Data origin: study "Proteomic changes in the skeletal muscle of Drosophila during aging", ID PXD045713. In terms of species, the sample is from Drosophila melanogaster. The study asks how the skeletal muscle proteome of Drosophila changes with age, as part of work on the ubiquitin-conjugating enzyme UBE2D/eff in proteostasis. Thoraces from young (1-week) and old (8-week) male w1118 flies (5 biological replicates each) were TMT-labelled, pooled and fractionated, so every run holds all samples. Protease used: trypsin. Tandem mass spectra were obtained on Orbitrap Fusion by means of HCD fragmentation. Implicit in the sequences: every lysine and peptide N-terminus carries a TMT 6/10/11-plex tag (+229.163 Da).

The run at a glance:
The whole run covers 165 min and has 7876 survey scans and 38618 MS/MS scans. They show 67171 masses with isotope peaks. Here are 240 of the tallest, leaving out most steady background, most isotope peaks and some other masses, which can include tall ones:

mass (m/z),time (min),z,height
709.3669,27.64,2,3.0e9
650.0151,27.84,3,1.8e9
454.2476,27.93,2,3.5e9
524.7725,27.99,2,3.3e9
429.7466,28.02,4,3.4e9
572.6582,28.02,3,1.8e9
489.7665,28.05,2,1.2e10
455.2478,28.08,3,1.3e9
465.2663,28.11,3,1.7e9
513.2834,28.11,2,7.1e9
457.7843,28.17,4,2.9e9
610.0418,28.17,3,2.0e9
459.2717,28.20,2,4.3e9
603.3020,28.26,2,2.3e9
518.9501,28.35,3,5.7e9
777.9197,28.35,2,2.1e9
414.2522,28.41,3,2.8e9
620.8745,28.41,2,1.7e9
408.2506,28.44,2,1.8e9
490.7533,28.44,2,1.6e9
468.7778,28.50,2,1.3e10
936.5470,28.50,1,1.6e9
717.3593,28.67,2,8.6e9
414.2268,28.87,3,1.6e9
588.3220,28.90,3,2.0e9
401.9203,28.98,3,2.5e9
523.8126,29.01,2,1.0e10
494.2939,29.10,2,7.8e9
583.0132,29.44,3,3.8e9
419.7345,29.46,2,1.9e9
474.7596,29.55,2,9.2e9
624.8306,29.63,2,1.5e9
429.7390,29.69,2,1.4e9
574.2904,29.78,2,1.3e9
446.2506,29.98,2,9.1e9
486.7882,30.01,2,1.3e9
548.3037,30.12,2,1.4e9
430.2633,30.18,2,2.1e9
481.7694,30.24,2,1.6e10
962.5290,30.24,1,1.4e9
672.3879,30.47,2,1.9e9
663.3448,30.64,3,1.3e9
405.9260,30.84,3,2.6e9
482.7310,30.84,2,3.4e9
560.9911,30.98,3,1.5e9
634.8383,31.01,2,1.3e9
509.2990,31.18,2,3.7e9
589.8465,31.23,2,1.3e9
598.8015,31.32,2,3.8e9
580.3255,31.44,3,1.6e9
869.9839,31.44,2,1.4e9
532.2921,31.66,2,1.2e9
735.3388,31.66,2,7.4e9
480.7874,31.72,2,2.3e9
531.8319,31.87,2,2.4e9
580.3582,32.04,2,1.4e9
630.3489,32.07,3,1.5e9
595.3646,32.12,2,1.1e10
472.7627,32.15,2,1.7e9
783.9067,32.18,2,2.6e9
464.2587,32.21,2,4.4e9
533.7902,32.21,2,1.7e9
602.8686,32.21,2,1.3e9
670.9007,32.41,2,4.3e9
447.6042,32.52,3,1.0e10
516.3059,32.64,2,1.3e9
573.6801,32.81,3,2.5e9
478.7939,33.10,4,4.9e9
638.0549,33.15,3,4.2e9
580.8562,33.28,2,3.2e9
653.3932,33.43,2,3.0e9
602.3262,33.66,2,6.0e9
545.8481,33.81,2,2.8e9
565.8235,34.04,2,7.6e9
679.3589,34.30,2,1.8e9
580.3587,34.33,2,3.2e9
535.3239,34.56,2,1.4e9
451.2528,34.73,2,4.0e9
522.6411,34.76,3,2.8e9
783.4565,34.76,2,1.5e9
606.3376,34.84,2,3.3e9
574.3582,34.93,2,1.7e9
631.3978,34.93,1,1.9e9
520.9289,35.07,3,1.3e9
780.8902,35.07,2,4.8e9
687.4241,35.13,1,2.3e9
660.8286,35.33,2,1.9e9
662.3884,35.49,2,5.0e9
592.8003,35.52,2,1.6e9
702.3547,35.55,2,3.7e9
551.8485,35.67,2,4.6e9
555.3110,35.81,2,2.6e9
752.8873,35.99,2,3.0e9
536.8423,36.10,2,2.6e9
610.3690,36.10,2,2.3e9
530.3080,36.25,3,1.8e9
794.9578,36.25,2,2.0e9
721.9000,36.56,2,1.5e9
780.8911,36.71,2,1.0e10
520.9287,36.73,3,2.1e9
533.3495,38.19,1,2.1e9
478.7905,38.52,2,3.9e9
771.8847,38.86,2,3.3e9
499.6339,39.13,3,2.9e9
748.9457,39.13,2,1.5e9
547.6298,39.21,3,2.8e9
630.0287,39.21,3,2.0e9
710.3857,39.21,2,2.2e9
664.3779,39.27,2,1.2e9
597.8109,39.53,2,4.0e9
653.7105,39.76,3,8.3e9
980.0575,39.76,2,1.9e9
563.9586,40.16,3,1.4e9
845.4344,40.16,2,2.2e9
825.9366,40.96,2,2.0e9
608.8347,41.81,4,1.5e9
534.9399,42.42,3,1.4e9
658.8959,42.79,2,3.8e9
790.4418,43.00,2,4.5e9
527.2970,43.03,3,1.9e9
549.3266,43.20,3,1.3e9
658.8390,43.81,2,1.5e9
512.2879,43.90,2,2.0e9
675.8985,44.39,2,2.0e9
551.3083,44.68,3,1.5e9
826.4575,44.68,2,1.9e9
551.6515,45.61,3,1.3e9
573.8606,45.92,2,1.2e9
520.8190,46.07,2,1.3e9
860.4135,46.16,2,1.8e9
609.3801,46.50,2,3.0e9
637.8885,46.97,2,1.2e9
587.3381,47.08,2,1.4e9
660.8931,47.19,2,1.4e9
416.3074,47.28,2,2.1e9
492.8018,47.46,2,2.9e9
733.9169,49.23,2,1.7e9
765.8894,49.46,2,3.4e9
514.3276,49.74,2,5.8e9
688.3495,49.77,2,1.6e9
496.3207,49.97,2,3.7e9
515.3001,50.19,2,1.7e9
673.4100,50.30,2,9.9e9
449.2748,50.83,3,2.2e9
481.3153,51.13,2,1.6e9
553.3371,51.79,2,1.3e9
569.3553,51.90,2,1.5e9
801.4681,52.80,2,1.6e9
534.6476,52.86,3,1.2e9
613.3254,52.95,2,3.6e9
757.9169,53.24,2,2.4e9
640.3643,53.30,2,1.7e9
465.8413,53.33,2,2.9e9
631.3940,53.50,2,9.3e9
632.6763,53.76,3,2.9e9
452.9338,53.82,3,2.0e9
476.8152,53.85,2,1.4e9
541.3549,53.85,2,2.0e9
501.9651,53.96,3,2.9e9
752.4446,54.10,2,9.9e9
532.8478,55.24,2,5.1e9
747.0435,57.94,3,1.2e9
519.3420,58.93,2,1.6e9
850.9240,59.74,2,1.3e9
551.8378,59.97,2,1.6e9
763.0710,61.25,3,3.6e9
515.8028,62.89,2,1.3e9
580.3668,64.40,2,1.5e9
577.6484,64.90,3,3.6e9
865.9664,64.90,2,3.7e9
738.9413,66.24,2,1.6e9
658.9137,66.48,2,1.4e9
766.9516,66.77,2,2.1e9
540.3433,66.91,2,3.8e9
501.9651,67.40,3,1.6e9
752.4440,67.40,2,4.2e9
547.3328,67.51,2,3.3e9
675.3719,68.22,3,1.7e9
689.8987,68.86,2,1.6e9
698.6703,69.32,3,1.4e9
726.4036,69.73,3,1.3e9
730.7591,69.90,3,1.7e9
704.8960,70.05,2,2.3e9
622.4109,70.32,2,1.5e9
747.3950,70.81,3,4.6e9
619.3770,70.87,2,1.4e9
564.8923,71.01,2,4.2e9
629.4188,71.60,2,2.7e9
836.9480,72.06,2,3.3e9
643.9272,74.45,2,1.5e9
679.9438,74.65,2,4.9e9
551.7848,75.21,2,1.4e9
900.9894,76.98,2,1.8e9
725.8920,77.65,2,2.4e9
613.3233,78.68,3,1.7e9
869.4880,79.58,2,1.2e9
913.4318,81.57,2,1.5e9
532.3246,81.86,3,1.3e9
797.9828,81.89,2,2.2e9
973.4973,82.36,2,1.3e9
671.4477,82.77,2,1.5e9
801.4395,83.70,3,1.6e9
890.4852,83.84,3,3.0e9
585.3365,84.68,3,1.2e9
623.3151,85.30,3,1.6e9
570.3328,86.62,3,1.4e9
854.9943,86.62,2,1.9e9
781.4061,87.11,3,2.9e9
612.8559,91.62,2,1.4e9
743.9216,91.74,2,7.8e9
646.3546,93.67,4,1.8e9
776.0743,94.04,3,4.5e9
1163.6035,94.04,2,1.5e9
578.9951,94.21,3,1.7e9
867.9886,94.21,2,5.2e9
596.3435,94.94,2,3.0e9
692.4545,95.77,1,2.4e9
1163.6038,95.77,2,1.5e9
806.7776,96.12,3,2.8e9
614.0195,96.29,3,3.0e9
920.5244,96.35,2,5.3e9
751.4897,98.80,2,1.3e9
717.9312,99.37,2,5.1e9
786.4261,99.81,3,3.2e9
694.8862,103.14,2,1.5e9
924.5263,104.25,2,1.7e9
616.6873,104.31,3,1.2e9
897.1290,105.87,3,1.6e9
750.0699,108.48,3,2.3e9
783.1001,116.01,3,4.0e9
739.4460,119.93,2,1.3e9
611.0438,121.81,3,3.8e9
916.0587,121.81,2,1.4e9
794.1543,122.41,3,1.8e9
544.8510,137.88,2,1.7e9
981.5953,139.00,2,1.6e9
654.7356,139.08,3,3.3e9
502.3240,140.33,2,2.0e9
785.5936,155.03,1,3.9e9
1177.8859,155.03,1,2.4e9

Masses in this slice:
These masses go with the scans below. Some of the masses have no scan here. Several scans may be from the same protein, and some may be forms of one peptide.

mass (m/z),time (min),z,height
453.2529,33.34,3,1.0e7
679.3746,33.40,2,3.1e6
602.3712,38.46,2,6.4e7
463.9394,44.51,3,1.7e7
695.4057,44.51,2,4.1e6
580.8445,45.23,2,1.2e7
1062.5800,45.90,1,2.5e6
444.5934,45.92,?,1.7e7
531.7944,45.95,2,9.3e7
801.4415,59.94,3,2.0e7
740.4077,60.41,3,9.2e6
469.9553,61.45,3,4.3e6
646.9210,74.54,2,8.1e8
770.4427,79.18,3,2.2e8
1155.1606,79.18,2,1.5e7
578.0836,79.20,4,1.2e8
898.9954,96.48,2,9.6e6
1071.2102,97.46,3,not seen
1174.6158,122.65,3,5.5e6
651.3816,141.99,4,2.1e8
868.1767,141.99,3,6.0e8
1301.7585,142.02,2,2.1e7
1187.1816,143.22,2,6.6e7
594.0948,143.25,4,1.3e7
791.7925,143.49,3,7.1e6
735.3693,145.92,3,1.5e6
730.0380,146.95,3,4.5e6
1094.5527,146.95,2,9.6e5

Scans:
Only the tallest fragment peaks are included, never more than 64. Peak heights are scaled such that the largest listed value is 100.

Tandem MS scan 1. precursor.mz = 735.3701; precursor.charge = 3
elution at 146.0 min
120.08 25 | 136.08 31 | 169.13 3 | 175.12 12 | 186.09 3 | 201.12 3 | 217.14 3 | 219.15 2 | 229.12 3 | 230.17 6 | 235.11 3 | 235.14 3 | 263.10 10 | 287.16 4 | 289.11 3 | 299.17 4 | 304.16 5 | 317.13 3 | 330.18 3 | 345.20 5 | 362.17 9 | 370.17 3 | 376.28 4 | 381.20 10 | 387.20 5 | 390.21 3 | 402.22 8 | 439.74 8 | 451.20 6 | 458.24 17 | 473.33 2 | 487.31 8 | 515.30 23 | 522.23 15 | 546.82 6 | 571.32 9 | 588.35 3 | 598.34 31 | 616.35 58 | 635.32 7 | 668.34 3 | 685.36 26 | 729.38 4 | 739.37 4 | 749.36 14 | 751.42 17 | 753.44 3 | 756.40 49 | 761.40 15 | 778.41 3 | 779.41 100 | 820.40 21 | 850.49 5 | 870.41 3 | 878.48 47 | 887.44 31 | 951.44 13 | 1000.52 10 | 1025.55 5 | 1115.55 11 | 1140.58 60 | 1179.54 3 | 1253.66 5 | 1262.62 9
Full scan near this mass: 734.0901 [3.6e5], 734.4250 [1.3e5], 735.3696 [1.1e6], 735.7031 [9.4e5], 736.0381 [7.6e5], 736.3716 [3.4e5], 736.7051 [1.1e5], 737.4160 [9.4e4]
Putative peptide: DGITYVFDLMANLAM(ox)ER
Confidence: almost certain
Assignments: 120.08 imm F; 136.08 imm Y; 175.12 y1; 186.09 internal AN; 201.12 internal DL-CO; 229.12 internal DL; 230.17 whole tag; 235.11 internal FD-CO; 263.10 internal FD; 299.17 internal ANL; 304.16 y2; 317.13 internal MAN; 345.20 b1; 362.17 internal VFD; 387.20 y3-CH4SO; 402.22 b2; 451.20 y3; 458.24 y4-CH4SO; 487.31 a3; 515.30 b3; 522.23 y4; 571.32 y5-CH4SO; 588.35 a4; 598.34 b4-H2O; 616.35 b4; 635.32 y5; 685.36 y6-CH4SO; 749.36 y6; 751.42 a5; 756.40 y7-CH4SO; 761.40 b5-H2O; 779.41 b5; 820.40 y7; 850.49 a6; 878.48 b6; 887.44 y8-CH4SO; 951.44 y8; 1000.52 y9-CH4SO; 1025.55 b7; 1115.55 y10-CH4SO; 1140.58 b8; 1179.54 y10; 1253.66 b9; 1262.62 y11-CH4SO

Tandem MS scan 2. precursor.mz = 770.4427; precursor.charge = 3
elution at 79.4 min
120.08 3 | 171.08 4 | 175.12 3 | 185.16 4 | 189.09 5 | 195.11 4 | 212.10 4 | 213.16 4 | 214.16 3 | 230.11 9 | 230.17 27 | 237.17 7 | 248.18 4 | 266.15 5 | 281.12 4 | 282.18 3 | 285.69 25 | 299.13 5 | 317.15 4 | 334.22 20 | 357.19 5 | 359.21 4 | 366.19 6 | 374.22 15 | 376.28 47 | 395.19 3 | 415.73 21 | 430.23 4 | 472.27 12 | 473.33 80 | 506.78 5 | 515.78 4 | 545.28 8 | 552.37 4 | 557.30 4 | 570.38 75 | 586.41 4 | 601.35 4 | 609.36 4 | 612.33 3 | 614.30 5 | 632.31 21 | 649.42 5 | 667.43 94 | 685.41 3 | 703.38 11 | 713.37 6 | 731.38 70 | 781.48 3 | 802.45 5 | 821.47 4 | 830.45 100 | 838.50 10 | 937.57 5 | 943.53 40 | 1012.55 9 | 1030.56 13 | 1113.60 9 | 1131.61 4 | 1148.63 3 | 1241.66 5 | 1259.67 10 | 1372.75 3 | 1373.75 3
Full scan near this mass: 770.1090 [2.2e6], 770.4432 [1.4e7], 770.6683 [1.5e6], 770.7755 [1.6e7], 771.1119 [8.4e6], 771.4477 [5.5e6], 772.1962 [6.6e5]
Putative peptide: EGESVVLSTQIVGNPPPK
Confidence: almost certain
Assignments: 171.08 internal ST-H2O; 185.16 internal VL-CO; 189.09 internal ST; 195.11 internal PP; 212.10 internal NP; 213.16 internal VL; 230.11 internal TQ; 230.17 whole tag; 237.17 y2++; 285.69 y3++; 299.13 internal STQ-H2O; 317.15 internal STQ; 334.22 y4++; 359.21 b1; 376.28 y1; 430.23 internal LSTQ; 473.33 y2; 545.28 b3; 552.37 y3-H2O; 570.38 y3; 614.30 b4-H2O; 632.31 b4; 649.42 y4-H2O; 667.43 y4; 703.38 a5; 713.37 b5-H2O; 731.38 b5; 781.48 y5; 802.45 a6; 821.47 y6-NH3; 830.45 b6; 838.50 y6; 937.57 y7; 943.53 b7; 1012.55 b8-H2O; 1030.56 b8; 1113.60 b9-H2O; 1131.61 b9; 1241.66 b10-H2O; 1259.67 b10; 1372.75 b11; 1373.75 b11 iso1

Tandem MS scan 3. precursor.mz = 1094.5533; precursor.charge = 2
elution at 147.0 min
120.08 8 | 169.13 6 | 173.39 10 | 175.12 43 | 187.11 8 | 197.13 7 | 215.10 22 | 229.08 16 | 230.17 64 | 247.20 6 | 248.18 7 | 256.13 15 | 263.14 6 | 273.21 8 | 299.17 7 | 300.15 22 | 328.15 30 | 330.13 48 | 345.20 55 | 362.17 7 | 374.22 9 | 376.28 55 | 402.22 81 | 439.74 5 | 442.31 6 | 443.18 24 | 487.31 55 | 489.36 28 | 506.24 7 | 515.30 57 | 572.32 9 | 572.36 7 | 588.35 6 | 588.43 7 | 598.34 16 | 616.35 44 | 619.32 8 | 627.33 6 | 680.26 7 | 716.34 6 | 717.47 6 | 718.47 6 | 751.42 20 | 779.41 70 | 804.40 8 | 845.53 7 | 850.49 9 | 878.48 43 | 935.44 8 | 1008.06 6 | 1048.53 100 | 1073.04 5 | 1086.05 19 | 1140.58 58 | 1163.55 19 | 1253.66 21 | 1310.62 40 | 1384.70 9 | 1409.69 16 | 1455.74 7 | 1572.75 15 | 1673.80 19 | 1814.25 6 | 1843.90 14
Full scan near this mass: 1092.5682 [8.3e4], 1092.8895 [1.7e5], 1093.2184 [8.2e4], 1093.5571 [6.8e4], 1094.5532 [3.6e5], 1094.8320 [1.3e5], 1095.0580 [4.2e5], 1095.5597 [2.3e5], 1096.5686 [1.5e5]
Compared with scan 1, the neutral mass is about 16.00 Da lighter. Shared peaks include scan 1's b2, b3, b4, b5, b6, b8, b9 and y1. Moved by the same mass: scan 1's y4 to 506.24, y5 to 619.32, y7 to 804.40, y8 to 935.44, y10 to 1163.55.
Putative peptide: DGITYVFDLMANLAMER
Confidence: almost certain
Assignments: 120.08 imm F; 175.12 y1; 230.17 whole tag; 263.14 internal YV; 299.17 internal ANL; 345.20 b1; 362.17 internal VFD; 374.22 a2; 402.22 b2; 487.31 a3; 506.24 y4; 515.30 b3; 588.35 a4; 598.34 b4-H2O; 616.35 b4; 619.32 y5; 716.34 y6-NH3; 751.42 a5; 779.41 b5; 804.40 y7; 850.49 a6; 878.48 b6; 935.44 y8; 1048.53 y9; 1086.05 precursor-NH3++; 1140.58 b8; 1163.55 y10; 1253.66 b9; 1310.62 y11; 1384.70 b10; 1409.69 y12; 1455.74 b11; 1572.75 y13; 1673.80 y14; 1843.90 y16

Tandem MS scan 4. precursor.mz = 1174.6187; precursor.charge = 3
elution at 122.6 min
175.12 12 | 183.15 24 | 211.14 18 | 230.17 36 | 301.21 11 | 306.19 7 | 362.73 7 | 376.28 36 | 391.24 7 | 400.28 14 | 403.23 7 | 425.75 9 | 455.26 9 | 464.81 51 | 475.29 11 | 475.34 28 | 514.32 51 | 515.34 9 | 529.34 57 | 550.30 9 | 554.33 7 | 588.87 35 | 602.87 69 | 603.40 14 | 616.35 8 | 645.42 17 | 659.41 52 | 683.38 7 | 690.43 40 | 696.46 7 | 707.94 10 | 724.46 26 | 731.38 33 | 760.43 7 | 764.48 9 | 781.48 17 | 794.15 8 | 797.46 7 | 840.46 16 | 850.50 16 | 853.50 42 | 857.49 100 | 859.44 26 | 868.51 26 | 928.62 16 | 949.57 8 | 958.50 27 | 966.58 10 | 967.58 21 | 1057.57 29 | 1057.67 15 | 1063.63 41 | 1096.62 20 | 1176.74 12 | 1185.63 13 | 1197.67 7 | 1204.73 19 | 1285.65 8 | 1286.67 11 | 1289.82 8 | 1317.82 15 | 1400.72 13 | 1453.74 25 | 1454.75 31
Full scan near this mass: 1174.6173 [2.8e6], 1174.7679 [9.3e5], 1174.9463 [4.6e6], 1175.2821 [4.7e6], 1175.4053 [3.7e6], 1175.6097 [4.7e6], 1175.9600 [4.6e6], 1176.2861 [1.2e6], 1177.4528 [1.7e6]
Putative peptide: AVNPLGSVETTANLTIEEPAGGNAEPPLFVER
Confidence: almost certain
Assignments: 175.12 y1; 230.17 whole tag; 301.21 b1; 400.28 b2; 403.23 y3; 455.26 internal PPLF; 514.32 b3; 550.30 y4; 554.33 internal PPLFV; 683.38 internal PPLFVE; 696.46 a5; 724.46 b5; 760.43 y6; 781.48 b6; 840.46 y7-NH3; 850.50 b7-H2O; 857.49 y7; 868.51 b7; 949.57 b8-H2O; 967.58 b8; 1057.57 y9; 1096.62 b9; 1197.67 b10; 1285.65 y12; 1453.74 y14; 1454.75 y14 iso1

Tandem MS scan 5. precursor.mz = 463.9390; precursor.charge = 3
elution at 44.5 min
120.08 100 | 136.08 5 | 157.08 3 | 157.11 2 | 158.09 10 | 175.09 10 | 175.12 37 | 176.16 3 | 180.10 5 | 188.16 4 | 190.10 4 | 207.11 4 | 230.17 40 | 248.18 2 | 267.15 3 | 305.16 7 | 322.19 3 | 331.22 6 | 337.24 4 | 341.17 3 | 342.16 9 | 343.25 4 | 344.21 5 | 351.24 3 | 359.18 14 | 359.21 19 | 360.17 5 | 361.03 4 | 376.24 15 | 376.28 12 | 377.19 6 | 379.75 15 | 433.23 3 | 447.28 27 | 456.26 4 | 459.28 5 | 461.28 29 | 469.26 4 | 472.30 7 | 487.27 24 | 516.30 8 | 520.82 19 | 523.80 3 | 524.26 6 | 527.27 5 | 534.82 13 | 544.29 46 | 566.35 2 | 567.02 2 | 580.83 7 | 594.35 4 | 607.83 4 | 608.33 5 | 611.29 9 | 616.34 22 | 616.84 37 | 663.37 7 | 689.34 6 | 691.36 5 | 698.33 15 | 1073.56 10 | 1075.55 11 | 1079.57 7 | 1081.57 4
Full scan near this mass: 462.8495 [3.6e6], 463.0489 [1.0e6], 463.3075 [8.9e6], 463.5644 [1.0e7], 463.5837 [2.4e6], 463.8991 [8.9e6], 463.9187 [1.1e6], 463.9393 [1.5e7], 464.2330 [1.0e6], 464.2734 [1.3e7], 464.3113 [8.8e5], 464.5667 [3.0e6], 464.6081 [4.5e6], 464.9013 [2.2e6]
Putative peptide: NKGYFFR
Confidence: almost certain
Assignments: 120.08 imm F; 136.08 imm Y; 157.11 y1-H2O; 158.09 y1-NH3; 175.12 y1; 230.17 whole tag; 305.16 y2-NH3; 322.19 y2; 344.21 b1; 351.24 b2++; 379.75 b3++; 461.28 b4++; 469.26 y3; 523.80 y6++; 534.82 b5++; 689.34 y5

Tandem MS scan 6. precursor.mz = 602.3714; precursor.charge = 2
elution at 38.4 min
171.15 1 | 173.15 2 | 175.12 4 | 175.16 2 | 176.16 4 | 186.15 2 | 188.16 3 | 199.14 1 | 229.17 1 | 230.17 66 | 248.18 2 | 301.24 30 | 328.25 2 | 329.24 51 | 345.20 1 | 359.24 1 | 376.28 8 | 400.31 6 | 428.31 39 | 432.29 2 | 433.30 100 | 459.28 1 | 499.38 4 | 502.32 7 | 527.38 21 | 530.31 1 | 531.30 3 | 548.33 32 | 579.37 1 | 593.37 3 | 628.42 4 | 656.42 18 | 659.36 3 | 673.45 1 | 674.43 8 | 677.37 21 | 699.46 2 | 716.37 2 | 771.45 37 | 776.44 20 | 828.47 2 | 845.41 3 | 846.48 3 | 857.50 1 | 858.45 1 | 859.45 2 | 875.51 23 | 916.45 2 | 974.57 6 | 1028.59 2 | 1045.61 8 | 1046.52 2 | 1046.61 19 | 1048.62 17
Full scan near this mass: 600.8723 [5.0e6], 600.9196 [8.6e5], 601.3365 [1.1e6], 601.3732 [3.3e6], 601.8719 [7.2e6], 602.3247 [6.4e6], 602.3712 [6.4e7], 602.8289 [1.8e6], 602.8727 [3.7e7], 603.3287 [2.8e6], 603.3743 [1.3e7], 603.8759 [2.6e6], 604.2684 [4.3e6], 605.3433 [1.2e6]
Putative peptide: VVVEDGK
Confidence: almost certain
Assignments: 171.15 internal VV-CO; 199.14 internal VV; 230.17 whole tag; 301.24 a1; 329.24 b1; 376.28 y1; 400.31 a2; 428.31 b2; 433.30 y2; 499.38 a3; 527.38 b3; 530.31 y3-H2O; 531.30 y3-NH3; 548.33 y3; 593.37 precursor-H2O++; 628.42 a4; 656.42 b4; 659.36 y4-H2O; 677.37 y4; 771.45 b5; 776.44 y5; 828.47 b6; 857.50 y6-H2O; 875.51 y6

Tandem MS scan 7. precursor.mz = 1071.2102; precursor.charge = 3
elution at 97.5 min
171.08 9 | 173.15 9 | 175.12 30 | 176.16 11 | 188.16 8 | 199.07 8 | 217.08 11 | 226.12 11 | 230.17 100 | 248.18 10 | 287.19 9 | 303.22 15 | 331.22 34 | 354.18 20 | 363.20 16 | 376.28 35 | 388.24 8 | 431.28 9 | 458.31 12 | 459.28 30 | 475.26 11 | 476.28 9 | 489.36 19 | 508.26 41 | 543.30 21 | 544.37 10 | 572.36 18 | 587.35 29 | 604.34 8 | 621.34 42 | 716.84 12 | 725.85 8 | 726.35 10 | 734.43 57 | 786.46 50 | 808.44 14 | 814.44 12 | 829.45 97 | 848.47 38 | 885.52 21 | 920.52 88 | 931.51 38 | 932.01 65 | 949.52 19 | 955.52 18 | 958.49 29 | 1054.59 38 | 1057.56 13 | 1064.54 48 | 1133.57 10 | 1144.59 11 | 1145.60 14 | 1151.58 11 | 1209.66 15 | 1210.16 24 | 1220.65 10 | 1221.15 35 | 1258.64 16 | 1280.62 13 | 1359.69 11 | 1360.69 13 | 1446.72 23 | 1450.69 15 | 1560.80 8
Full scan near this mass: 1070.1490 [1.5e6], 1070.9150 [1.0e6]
Putative peptide: YDLLNTDSETSLALSTNSVEPQQLSTR
Confidence: almost certain
Assignments: 175.12 y1; 230.17 whole tag; 354.18 internal PQQ; 363.20 y3; 476.28 y4; 508.26 b2; 604.34 y5; 621.34 b3; 734.43 b4; 829.45 y7; 848.47 b5; 931.51 b6-H2O; 949.52 b6; 958.49 y8; 1057.56 y9; 1064.54 b7; 1133.57 b8-H2O; 1144.59 y10; 1145.60 y10 iso1; 1151.58 b8; 1258.64 y11; 1280.62 b9; 1359.69 y12; 1360.69 y12 iso1; 1446.72 y13; 1450.69 b11-H2O

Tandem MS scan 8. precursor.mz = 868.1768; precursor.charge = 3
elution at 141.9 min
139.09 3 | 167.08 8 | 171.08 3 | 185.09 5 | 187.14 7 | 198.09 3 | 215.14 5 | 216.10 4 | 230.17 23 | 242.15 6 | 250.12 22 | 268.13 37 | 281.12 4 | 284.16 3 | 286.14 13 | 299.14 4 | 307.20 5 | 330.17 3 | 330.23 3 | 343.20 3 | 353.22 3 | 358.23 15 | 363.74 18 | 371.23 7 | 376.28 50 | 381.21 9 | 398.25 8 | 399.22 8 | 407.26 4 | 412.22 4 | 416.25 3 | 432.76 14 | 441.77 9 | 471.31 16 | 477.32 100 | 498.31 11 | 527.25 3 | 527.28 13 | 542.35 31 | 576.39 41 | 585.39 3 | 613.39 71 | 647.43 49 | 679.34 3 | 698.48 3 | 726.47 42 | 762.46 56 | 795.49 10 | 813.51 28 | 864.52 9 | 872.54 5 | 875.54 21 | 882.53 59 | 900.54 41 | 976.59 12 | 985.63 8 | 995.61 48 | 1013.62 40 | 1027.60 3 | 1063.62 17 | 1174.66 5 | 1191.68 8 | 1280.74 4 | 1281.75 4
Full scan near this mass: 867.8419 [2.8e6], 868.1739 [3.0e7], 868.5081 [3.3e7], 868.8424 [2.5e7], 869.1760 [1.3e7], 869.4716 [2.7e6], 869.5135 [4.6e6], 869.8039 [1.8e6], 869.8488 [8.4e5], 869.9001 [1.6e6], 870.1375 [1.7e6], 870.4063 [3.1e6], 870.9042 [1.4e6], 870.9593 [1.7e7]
Putative peptide: QLAALSSLPSTIQSTLDAVTK
Confidence: almost certain
Assignments: 167.08 internal PS-H2O; 185.09 internal PS; 187.14 internal TI-CO; 198.09 internal QS-H2O; 215.14 internal TI; 216.10 internal QS; 230.17 whole tag; 242.15 internal IQ; 268.13 internal PST-H2O; 286.14 internal PST; 330.17 internal TLD; 330.23 a1; 343.20 internal TIQ; 358.23 b1; 376.28 y1; 399.22 internal LPST; 471.31 b2; 477.32 y2; 527.28 internal PSTIQ; 542.35 b3; 576.39 y3; 585.39 a4; 613.39 b4; 647.43 y4; 698.48 a5; 726.47 b5; 762.46 y5; 795.49 b6-H2O; 813.51 b6; 872.54 a7; 875.54 y6; 882.53 b7-H2O; 900.54 b7; 976.59 y7; 985.63 a8; 995.61 b8-H2O; 1013.62 b8; 1063.62 y8; 1174.66 y9-NH3; 1191.68 y9; 1280.74 b11-H2O; 1281.75 b11-H2O iso1

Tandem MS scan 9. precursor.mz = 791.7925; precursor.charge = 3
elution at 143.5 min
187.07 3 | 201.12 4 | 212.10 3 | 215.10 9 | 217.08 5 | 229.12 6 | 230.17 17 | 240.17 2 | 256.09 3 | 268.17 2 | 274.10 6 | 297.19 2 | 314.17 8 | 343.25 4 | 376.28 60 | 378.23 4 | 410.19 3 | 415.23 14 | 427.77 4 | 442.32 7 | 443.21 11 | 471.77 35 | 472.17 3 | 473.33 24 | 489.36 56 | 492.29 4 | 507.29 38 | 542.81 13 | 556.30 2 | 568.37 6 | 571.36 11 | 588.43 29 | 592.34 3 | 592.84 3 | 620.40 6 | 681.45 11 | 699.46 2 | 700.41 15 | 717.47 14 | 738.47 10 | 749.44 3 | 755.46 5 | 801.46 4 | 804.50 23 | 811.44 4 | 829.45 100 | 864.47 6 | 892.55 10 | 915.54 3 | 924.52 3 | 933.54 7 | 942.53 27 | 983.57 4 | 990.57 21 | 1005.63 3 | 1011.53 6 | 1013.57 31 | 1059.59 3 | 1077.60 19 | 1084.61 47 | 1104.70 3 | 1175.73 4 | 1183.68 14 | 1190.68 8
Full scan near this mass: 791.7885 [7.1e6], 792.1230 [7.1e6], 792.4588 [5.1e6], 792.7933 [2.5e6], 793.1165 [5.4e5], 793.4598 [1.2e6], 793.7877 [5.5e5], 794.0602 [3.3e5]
Putative peptide: LVEEEIAAVLSGESEVLK
Confidence: almost certain
Assignments: 187.07 internal GE; 201.12 internal LS; 217.08 internal ES; 229.12 internal VE; 230.17 whole tag; 256.09 internal SGE-H2O; 274.10 internal SGE; 314.17 internal EIA; 343.25 b1; 376.28 y1; 442.32 b2; 443.21 internal EEIA; 489.36 y2; 571.36 b3; 588.43 y3; 699.46 y4-H2O; 700.41 b4; 717.47 y4; 801.46 a5; 804.50 y5; 811.44 b5-H2O; 829.45 b5; 915.54 y6-H2O; 924.52 b6-H2O; 933.54 y6; 942.53 b6; 990.57 y7; 1013.57 b7; 1059.59 y8-H2O; 1077.60 y8; 1084.61 b8; 1183.68 b9; 1190.68 y9

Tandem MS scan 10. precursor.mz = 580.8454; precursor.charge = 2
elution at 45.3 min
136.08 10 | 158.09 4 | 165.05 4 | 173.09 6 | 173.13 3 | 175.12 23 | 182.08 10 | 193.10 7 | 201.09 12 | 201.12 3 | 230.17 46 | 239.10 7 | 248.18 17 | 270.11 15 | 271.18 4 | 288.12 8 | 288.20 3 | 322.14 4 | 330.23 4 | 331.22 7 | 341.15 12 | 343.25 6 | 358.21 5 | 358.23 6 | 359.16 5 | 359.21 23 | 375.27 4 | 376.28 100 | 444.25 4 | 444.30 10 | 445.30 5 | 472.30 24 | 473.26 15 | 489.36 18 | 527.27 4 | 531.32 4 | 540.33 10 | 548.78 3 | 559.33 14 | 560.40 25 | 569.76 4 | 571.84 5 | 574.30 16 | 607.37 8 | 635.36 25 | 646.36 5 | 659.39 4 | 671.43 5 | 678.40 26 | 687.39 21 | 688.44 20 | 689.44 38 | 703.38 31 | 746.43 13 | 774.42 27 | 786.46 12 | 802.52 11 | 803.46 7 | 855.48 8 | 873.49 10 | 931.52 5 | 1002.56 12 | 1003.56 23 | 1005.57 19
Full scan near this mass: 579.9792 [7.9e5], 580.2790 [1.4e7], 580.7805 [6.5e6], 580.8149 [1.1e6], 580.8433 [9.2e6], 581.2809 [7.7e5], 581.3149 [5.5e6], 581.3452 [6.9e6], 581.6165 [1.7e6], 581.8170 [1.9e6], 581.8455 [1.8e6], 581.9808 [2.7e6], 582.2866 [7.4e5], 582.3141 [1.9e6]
Putative peptide: QDTIVSLR
Confidence: almost certain
Assignments: 158.09 y1-NH3; 175.12 y1; 230.17 whole tag; 271.18 y2-NH3; 288.20 y2; 330.23 a1; 358.21 y3-NH3; 358.23 b1; 473.26 b2; 571.84 precursor-H2O++; 574.30 b3; 659.39 a4; 687.39 b4; 688.44 y6; 786.46 b5; 803.46 y7; 855.48 b6-H2O; 873.49 b6

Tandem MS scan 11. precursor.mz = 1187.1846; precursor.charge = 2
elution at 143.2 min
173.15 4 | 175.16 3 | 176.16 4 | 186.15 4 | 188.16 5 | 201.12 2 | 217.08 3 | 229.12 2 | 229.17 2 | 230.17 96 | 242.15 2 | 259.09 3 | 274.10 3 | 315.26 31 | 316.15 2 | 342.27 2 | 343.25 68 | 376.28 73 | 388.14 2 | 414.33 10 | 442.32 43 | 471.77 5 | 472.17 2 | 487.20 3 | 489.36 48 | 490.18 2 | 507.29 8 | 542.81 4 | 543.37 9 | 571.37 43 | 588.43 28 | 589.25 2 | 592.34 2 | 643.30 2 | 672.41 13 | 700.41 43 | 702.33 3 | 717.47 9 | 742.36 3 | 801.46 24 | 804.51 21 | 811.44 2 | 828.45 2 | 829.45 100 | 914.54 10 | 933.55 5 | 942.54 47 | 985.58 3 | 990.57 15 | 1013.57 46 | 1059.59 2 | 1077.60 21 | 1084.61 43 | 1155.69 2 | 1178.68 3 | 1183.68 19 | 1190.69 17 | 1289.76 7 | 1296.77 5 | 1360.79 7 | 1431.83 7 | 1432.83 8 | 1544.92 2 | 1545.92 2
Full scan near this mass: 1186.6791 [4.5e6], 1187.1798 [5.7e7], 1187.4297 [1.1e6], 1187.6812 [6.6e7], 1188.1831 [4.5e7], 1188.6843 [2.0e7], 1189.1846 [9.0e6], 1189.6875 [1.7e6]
The same neutral mass as scan 9, at another charge and at about the same time. Recurring here: that scan's y2, y3, y4, y5, y6, y7, y8 and y9.
Putative peptide: LVEEEIAAVLSGESEVLK
Confidence: almost certain
Assignments: 201.12 internal LS; 217.08 internal ES; 229.12 internal VE; 230.17 whole tag; 242.15 internal AAV; 259.09 internal EE; 274.10 internal SGE; 315.26 a1; 316.15 internal SEV; 343.25 b1; 376.28 y1; 388.14 internal EEE; 414.33 a2; 442.32 b2; 487.20 internal VEEE; 489.36 y2; 543.37 a3; 571.37 b3; 588.43 y3; 672.41 a4; 700.41 b4; 717.47 y4; 801.46 a5; 804.51 y5; 811.44 b5-H2O; 829.45 b5; 914.54 a6; 933.55 y6; 942.54 b6; 985.58 a7; 990.57 y7; 1013.57 b7; 1059.59 y8-H2O; 1077.60 y8; 1084.61 b8; 1155.69 a9; 1178.68 precursor-NH3++; 1183.68 b9; 1190.69 y9; 1289.76 y10; 1296.77 b10; 1360.79 y11; 1431.83 y12; 1432.83 y12 iso1; 1544.92 y13; 1545.92 y13 iso1

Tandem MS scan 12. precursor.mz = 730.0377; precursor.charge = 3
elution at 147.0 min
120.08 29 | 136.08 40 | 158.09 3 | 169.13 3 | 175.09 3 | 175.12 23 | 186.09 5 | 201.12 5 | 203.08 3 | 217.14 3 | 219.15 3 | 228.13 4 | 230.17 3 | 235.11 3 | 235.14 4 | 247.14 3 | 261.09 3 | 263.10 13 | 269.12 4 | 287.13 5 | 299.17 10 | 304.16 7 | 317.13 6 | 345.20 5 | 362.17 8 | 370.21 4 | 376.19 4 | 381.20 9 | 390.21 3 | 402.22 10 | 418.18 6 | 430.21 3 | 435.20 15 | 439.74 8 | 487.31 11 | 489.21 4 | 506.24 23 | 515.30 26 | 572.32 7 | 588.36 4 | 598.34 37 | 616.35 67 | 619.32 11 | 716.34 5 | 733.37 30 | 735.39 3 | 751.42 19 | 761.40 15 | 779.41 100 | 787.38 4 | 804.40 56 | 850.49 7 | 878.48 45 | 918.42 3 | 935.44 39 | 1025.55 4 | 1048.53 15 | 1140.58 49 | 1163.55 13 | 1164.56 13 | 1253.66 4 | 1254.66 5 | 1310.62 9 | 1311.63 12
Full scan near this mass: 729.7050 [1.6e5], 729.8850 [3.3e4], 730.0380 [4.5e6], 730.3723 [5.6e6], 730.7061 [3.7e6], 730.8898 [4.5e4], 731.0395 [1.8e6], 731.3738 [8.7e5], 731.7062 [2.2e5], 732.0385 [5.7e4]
The same neutral mass as scan 3, at another charge and at about the same time. The peaks in common include that scan's y1, y4, y5, y7, y8, y9, y10 and y11.
Putative peptide: DGITYVFDLMANLAMER
Confidence: almost certain
Assignments: 120.08 imm F; 136.08 imm Y; 158.09 y1-NH3; 175.09 internal MA-CO; 175.12 y1; 186.09 internal AN; 203.08 internal MA; 219.15 internal VF-CO; 228.13 internal NL; 230.17 whole tag; 235.11 internal FD-CO; 247.14 internal VF; 261.09 internal ME; 263.10 internal FD; 287.13 y2-NH3; 299.17 internal ANL; 304.16 y2; 317.13 internal MAN; 345.20 b1; 362.17 internal VFD; 370.21 internal ANLA; 376.19 internal FDL; 402.22 b2; 418.18 y3-NH3; 430.21 internal LMAN; 435.20 y3; 487.31 a3; 489.21 y4-NH3; 506.24 y4; 515.30 b3; 588.36 a4; 598.34 b4-H2O; 616.35 b4; 619.32 y5; 716.34 y6-NH3; 733.37 y6; 751.42 a5; 761.40 b5-H2O; 779.41 b5; 787.38 y7-NH3; 804.40 y7; 850.49 a6; 878.48 b6; 918.42 y8-NH3; 935.44 y8; 1025.55 b7; 1048.53 y9; 1140.58 b8; 1163.55 y10; 1164.56 y10 iso1; 1253.66 b9; 1254.66 b9 iso1; 1310.62 y11; 1311.63 y11 iso1

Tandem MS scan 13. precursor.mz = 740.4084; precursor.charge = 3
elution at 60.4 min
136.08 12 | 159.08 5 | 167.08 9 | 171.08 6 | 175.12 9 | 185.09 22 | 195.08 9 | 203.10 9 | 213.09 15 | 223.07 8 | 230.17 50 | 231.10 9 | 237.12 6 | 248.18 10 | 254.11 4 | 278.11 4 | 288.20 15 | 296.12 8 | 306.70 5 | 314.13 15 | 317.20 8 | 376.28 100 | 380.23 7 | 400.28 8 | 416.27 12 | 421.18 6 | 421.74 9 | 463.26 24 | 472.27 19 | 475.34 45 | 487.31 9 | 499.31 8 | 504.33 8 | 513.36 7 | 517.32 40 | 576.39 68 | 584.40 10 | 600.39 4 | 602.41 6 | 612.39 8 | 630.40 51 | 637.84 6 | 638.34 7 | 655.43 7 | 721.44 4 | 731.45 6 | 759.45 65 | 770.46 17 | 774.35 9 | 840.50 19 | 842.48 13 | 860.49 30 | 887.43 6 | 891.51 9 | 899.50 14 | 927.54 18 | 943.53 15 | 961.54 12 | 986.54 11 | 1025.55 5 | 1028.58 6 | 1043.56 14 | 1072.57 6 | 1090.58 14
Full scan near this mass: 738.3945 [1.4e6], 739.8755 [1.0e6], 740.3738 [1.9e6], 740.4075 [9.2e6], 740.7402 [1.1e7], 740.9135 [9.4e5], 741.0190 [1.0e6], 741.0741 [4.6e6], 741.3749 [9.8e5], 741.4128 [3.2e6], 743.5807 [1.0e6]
Putative peptide: SVTIETTETTSTYTVK
Confidence: almost certain
Assignments: 136.08 imm Y; 185.09 internal TT-H2O; 203.10 internal TT; 213.09 internal ET-H2O; 230.17 whole tag; 231.10 internal ET; 317.20 b1; 376.28 y1; 416.27 b2; 475.34 y2; 499.31 b3-H2O; 517.32 b3; 576.39 y3; 602.41 a4; 612.39 b4-H2O; 630.40 b4; 721.44 y4-H2O; 731.45 a5; 759.45 b5; 840.50 y5; 842.48 b6-H2O; 860.49 b6; 927.54 y6; 943.53 b7-H2O; 961.54 b7; 1028.58 y7; 1072.57 b8-H2O; 1090.58 b8

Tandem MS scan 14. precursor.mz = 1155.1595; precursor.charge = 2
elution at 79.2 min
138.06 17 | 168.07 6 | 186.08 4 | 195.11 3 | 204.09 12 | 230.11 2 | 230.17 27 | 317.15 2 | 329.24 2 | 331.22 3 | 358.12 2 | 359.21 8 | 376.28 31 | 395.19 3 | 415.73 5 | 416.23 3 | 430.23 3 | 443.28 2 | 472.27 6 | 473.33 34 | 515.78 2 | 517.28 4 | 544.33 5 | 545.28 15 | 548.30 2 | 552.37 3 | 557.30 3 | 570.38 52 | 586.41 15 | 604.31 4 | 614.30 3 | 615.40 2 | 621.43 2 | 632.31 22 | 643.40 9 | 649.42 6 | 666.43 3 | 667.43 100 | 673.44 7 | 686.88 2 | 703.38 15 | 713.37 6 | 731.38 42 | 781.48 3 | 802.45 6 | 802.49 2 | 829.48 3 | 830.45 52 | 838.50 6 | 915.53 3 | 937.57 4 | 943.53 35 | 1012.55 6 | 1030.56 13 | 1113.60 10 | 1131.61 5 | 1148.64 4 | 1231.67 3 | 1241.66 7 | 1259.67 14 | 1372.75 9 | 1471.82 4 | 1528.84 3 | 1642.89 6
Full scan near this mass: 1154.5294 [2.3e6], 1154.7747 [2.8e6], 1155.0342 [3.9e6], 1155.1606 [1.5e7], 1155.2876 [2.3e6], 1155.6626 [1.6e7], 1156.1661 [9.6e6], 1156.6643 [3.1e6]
The same neutral mass as scan 2, at another charge and at about the same time. Shared peaks include scan 2's b11, y1, y2, y3, y4, y5, y6 and y7.
Putative peptide: EGESVVLSTQIVGNPPPK
Confidence: almost certain
Assignments: 195.11 internal PP; 230.11 internal TQ; 230.17 whole tag; 317.15 internal STQ; 331.22 a1; 359.21 b1; 376.28 y1; 416.23 b2; 430.23 internal LSTQ; 473.33 y2; 517.28 a3; 545.28 b3; 552.37 y3-H2O; 570.38 y3; 604.31 a4; 614.30 b4-H2O; 632.31 b4; 649.42 y4-H2O; 667.43 y4; 703.38 a5; 713.37 b5-H2O; 731.38 b5; 781.48 y5; 802.45 a6; 830.45 b6; 838.50 y6; 915.53 a7; 937.57 y7; 943.53 b7; 1012.55 b8-H2O; 1030.56 b8; 1113.60 b9-H2O; 1131.61 b9; 1231.67 a10; 1241.66 b10-H2O; 1259.67 b10; 1372.75 b11; 1471.82 b12; 1528.84 b13; 1642.89 b14

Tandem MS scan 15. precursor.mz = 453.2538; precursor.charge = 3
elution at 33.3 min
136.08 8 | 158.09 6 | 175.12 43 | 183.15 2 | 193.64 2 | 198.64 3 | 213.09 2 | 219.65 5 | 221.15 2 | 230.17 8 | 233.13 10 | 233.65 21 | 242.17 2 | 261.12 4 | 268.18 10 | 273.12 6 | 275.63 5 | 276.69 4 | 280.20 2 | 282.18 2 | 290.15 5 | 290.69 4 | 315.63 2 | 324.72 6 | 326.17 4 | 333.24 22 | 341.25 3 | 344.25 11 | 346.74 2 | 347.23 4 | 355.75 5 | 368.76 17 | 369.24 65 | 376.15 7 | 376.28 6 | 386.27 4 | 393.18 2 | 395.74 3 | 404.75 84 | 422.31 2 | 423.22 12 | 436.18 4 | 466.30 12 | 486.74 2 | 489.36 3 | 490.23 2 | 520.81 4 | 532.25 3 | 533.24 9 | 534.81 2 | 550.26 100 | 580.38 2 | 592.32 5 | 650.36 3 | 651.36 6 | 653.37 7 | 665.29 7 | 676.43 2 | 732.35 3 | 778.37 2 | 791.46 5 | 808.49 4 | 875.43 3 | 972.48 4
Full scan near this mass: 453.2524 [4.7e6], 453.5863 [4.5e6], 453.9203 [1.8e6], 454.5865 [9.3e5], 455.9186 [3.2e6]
Putative peptide: RPPIDPYDR
Confidence: almost certain
Assignments: 136.08 imm Y; 158.09 y1-NH3; 175.12 y1; 193.64 b1++; 213.09 internal DP; 230.17 whole tag; 233.13 internal PY-CO; 233.65 b2-NH3++; 242.17 b2++; 261.12 internal PY; 273.12 y2-NH3; 275.63 y4++; 282.18 b3-NH3++; 290.15 y2; 290.69 b3++; 326.17 internal PID; 347.23 b4++; 376.15 internal DPY; 386.27 b1; 395.74 b5-H2O++; 404.75 b5++; 423.22 internal PPID; 436.18 y3-NH3; 466.30 b2-NH3; 486.74 y8++; 532.25 y4-H2O; 533.24 y4-NH3; 534.81 b7++; 550.26 y4; 580.38 b3; 592.32 b8++; 665.29 y5; 676.43 b4-NH3; 778.37 y6; 791.46 b5-NH3; 808.49 b5; 875.43 y7; 972.48 y8

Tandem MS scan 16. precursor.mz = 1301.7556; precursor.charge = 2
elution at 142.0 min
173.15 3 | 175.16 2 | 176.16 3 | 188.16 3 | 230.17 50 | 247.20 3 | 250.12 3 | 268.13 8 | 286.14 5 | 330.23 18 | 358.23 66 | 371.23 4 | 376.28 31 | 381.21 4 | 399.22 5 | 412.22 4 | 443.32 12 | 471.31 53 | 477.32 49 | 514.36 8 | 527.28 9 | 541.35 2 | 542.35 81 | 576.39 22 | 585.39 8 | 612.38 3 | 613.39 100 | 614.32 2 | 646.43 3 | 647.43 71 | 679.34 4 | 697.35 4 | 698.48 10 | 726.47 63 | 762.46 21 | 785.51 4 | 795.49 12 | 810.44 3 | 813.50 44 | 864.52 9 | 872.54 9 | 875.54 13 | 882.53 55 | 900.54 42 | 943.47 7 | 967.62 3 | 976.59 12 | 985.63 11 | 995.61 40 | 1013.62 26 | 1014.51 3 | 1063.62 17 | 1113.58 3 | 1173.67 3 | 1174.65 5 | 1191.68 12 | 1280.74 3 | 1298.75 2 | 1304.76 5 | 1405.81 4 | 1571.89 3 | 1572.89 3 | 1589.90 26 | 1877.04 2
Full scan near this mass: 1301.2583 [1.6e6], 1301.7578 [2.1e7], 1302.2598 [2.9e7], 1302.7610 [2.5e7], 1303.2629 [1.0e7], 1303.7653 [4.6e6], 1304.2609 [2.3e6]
Same neutral mass as scan 8, in a different charge state and at about the same time. Recurring here: that scan's y2, y3, y4, y5, y6, y7, y8 and y9.
Putative peptide: QLAALSSLPSTIQSTLDAVTK
Confidence: almost certain
Assignments: 230.17 whole tag; 268.13 internal PST-H2O; 286.14 internal PST; 330.23 a1; 358.23 b1; 376.28 y1; 399.22 internal LPST; 443.32 a2; 471.31 b2; 477.32 y2; 514.36 a3; 527.28 internal PSTIQ; 542.35 b3; 576.39 y3; 585.39 a4; 613.39 b4; 614.32 internal PSTIQS; 647.43 y4; 698.48 a5; 726.47 b5; 762.46 y5; 785.51 a6; 795.49 b6-H2O; 813.50 b6; 872.54 a7; 875.54 y6; 882.53 b7-H2O; 900.54 b7; 976.59 y7; 985.63 a8; 995.61 b8-H2O; 1013.62 b8; 1063.62 y8; 1173.67 y9-H2O; 1174.65 y9-NH3; 1191.68 y9; 1280.74 b11-H2O; 1298.75 b11; 1304.76 y10; 1405.81 y11; 1571.89 y13-H2O; 1572.89 y13-H2O iso1; 1589.90 y13; 1877.04 y16

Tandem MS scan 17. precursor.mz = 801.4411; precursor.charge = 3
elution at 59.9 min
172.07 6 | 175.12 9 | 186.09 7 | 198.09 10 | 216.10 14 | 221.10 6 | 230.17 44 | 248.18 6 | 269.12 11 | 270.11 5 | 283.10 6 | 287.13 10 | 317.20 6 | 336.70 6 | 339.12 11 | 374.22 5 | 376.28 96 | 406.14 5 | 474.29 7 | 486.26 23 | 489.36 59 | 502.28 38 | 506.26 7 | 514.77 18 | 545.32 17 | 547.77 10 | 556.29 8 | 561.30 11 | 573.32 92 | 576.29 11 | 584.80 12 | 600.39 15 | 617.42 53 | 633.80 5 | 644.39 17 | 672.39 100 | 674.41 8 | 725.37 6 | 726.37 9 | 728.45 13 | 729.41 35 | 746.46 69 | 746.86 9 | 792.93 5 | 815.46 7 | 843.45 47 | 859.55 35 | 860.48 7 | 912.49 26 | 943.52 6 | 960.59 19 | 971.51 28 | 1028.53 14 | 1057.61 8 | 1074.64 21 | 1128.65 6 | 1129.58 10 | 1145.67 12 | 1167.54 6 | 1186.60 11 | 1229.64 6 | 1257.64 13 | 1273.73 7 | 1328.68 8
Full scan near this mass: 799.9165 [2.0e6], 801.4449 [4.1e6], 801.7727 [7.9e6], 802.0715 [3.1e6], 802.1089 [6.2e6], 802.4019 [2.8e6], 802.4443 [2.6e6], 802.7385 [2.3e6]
Putative peptide: SGQAVGNQGTGAANTLEQLK
Confidence: almost certain
Assignments: 172.07 internal GN; 186.09 internal GQ; 198.09 internal NT-H2O; 216.10 internal NT; 230.17 whole tag; 269.12 internal QGT-H2O; 287.13 internal QGT; 317.20 b1; 374.22 b2; 376.28 y1; 474.29 a3; 489.36 y2; 502.28 b3; 545.32 a4; 556.29 b4-NH3; 573.32 b4; 600.39 y3-NH3; 617.42 y3; 644.39 a5; 672.39 b5; 728.45 y4-H2O; 729.41 b6; 746.46 y4; 815.46 a7; 843.45 b7; 859.55 y5; 943.52 a8; 960.59 y6; 971.51 b8; 1028.53 b9; 1057.61 y7-NH3; 1074.64 y7; 1128.65 y8-NH3; 1129.58 b10; 1145.67 y8; 1186.60 b11; 1229.64 a12; 1257.64 b12; 1273.73 y10; 1328.68 b13

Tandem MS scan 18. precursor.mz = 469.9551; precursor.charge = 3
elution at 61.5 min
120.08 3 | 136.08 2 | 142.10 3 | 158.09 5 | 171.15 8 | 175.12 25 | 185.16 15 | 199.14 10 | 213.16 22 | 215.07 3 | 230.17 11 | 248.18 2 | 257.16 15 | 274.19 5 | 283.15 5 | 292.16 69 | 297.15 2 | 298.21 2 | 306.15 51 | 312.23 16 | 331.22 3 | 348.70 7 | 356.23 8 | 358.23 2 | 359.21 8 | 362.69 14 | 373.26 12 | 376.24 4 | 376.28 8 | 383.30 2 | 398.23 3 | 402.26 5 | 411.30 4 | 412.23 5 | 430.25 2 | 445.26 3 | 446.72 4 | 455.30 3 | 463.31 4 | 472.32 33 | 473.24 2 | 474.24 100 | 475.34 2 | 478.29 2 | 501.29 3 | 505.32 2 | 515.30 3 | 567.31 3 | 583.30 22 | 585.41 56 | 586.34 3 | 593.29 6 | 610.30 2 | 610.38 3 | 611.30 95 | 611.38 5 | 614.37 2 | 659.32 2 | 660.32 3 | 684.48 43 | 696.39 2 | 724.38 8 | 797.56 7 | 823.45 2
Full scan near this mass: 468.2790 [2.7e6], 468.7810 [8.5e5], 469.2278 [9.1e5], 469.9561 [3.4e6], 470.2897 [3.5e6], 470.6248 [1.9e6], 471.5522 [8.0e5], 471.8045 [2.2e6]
Putative peptide: EDHLVIVVVR
Confidence: almost certain
Assignments: 158.09 y1-NH3; 171.15 internal VV-CO; 175.12 y1; 185.16 internal LV-CO; 199.14 internal VV; 213.16 internal LV; 230.17 whole tag; 257.16 y2-NH3; 274.19 y2; 297.15 b3-H2O++; 298.21 internal VVV; 306.15 b3++; 312.23 internal VIV; 331.22 a1; 356.23 y3-NH3; 359.21 b1; 362.69 b4++; 373.26 y3; 411.30 internal VIVV; 412.23 b5++; 455.30 y4-NH3; 472.32 y4; 474.24 b2; 583.30 a3; 585.41 y5; 593.29 b3-H2O; 611.30 b3; 684.48 y6; 696.39 a4; 724.38 b4; 797.56 y7; 823.45 b5

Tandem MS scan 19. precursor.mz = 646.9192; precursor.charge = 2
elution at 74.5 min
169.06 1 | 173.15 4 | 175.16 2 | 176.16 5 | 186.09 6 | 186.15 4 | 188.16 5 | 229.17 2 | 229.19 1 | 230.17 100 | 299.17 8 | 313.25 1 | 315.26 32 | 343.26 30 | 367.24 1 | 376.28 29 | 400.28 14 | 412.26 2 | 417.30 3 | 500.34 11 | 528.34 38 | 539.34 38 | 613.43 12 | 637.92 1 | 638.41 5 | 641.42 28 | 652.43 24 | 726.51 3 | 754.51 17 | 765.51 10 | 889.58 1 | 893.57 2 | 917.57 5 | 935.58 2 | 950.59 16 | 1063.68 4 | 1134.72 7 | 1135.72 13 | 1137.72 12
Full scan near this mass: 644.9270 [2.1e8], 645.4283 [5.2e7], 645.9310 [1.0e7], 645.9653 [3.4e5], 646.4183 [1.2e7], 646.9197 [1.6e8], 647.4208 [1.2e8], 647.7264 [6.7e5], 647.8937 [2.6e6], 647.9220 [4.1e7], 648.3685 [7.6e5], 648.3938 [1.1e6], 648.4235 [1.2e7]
Putative peptide: IGQIIYK
Confidence: more likely than not
Other contenders: IGQLLYK - less likely
Assignments, taking the likeliest candidate: 186.09 internal GQ; 230.17 whole tag; 299.17 internal GQI; 315.26 a1; 343.26 b1; 376.28 y1; 400.28 b2; 412.26 internal GQII; 500.34 a3; 528.34 b3; 539.34 y2; 613.43 a4; 637.92 precursor-H2O++; 638.41 precursor-NH3++; 641.42 b4; 652.43 y3; 726.51 a5; 754.51 b5; 765.51 y4; 889.58 a6; 893.57 y5; 917.57 b6; 950.59 y6

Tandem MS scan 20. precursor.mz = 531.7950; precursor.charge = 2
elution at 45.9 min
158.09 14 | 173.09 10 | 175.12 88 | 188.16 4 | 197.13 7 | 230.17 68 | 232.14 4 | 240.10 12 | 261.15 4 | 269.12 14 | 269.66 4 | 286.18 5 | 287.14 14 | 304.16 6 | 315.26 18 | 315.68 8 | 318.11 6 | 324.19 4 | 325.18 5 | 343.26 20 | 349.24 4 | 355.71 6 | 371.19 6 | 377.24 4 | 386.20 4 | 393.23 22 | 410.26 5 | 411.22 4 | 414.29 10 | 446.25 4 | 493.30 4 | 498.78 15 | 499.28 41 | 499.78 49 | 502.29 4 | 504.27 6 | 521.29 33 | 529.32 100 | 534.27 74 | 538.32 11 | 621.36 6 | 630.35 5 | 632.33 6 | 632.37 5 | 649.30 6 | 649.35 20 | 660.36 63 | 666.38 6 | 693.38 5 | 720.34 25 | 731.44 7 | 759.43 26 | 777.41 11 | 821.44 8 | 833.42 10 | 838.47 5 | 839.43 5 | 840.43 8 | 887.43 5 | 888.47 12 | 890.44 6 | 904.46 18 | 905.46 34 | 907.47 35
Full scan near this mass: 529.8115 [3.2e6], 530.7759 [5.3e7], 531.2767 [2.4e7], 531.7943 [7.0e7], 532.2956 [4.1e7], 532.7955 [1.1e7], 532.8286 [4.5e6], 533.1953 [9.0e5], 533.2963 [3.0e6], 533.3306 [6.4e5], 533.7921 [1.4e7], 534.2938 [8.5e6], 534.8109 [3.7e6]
Putative peptide: IADMVER
Confidence: almost certain
Assignments: 158.09 y1-NH3; 175.12 y1; 230.17 whole tag; 287.14 y2-NH3; 304.16 y2; 315.26 a1; 318.11 internal ADM; 343.26 b1; 386.20 y3-NH3; 414.29 b2; 529.32 b3; 534.27 y4; 632.37 a4; 649.30 y5; 660.36 b4; 720.34 y6; 731.44 a5; 759.43 b5; 888.47 b6

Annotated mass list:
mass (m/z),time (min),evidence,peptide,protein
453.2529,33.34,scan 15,RPPIDPYDR,nito
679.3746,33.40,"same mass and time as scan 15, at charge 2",RPPIDPYDR,nito
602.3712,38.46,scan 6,VVVEDGK,sls
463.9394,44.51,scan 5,NKGYFFR,sls
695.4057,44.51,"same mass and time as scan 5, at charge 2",NKGYFFR,sls
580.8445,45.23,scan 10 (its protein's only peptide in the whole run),QDTIVSLR,"Uncharacterized protein, isoform G (A0A0B4LHR8) (rests on one peptide)"
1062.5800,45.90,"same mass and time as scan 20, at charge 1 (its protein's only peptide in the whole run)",IADMVER,Nagk (rests on one peptide)
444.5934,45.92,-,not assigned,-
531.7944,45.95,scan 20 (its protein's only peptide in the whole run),IADMVER,Nagk (rests on one peptide)
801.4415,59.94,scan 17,SGQAVGNQGTGAANTLEQLK,Wnk
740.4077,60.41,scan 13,SVTIETTETTSTYTVK,sls
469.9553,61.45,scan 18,EDHLVIVVVR,nito
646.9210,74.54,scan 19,IGQIIYK (I or L uncertain),LanB1 (or a close relative)
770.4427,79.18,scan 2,EGESVVLSTQIVGNPPPK,sls
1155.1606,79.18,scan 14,EGESVVLSTQIVGNPPPK,sls
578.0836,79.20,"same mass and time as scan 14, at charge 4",EGESVVLSTQIVGNPPPK,sls
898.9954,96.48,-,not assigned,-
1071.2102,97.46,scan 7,YDLLNTDSETSLALSTNSVEPQQLSTR,Wnk
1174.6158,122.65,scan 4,AVNPLGSVETTANLTIEEPAGGNAEPPLFVER,sls
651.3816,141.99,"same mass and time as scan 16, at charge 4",QLAALSSLPSTIQSTLDAVTK,Zasp67
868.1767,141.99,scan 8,QLAALSSLPSTIQSTLDAVTK,Zasp67
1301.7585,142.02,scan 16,QLAALSSLPSTIQSTLDAVTK,Zasp67
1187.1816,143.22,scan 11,LVEEEIAAVLSGESEVLK,Zasp67
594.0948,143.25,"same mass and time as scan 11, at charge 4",LVEEEIAAVLSGESEVLK,Zasp67
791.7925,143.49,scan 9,LVEEEIAAVLSGESEVLK,Zasp67
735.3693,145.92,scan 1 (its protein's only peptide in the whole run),DGITYVFDLMANLAM(ox)ER,Ttc19 (rests on one peptide)
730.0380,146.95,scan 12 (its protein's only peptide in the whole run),DGITYVFDLMANLAMER,Ttc19 (rests on one peptide)
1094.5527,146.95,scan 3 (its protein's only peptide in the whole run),DGITYVFDLMANLAMER,Ttc19 (rests on one peptide)

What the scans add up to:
- Scans 2, 4, 5, 6, 13 and 14: 5 peptides of Titin (sls, Q9I7U4). These scans cover residues 16741-16758, 16797-16828, 16964-16970, 17610-17625 and 17826-17832 of its 18141 residues.
- Scans 7 and 17: 2 peptides of Serine/threonine-protein kinase Wnk (Wnk, M9PGC5). These scans cover residues 882-908 and 1782-1801 of its 2462 residues.
- Scans 8, 9, 11 and 16: 2 peptides of Z band alternatively spliced PDZ-motif protein 67, isoform G (Zasp67, Q9VT49). These scans cover residues 220-237 and 455-475 of its 730 residues.
- Scans 15 and 18: 2 peptides of RNA-binding protein spenito (nito, Q7KMJ6). These scans cover residues 215-223 and 780-789 of its 793 residues.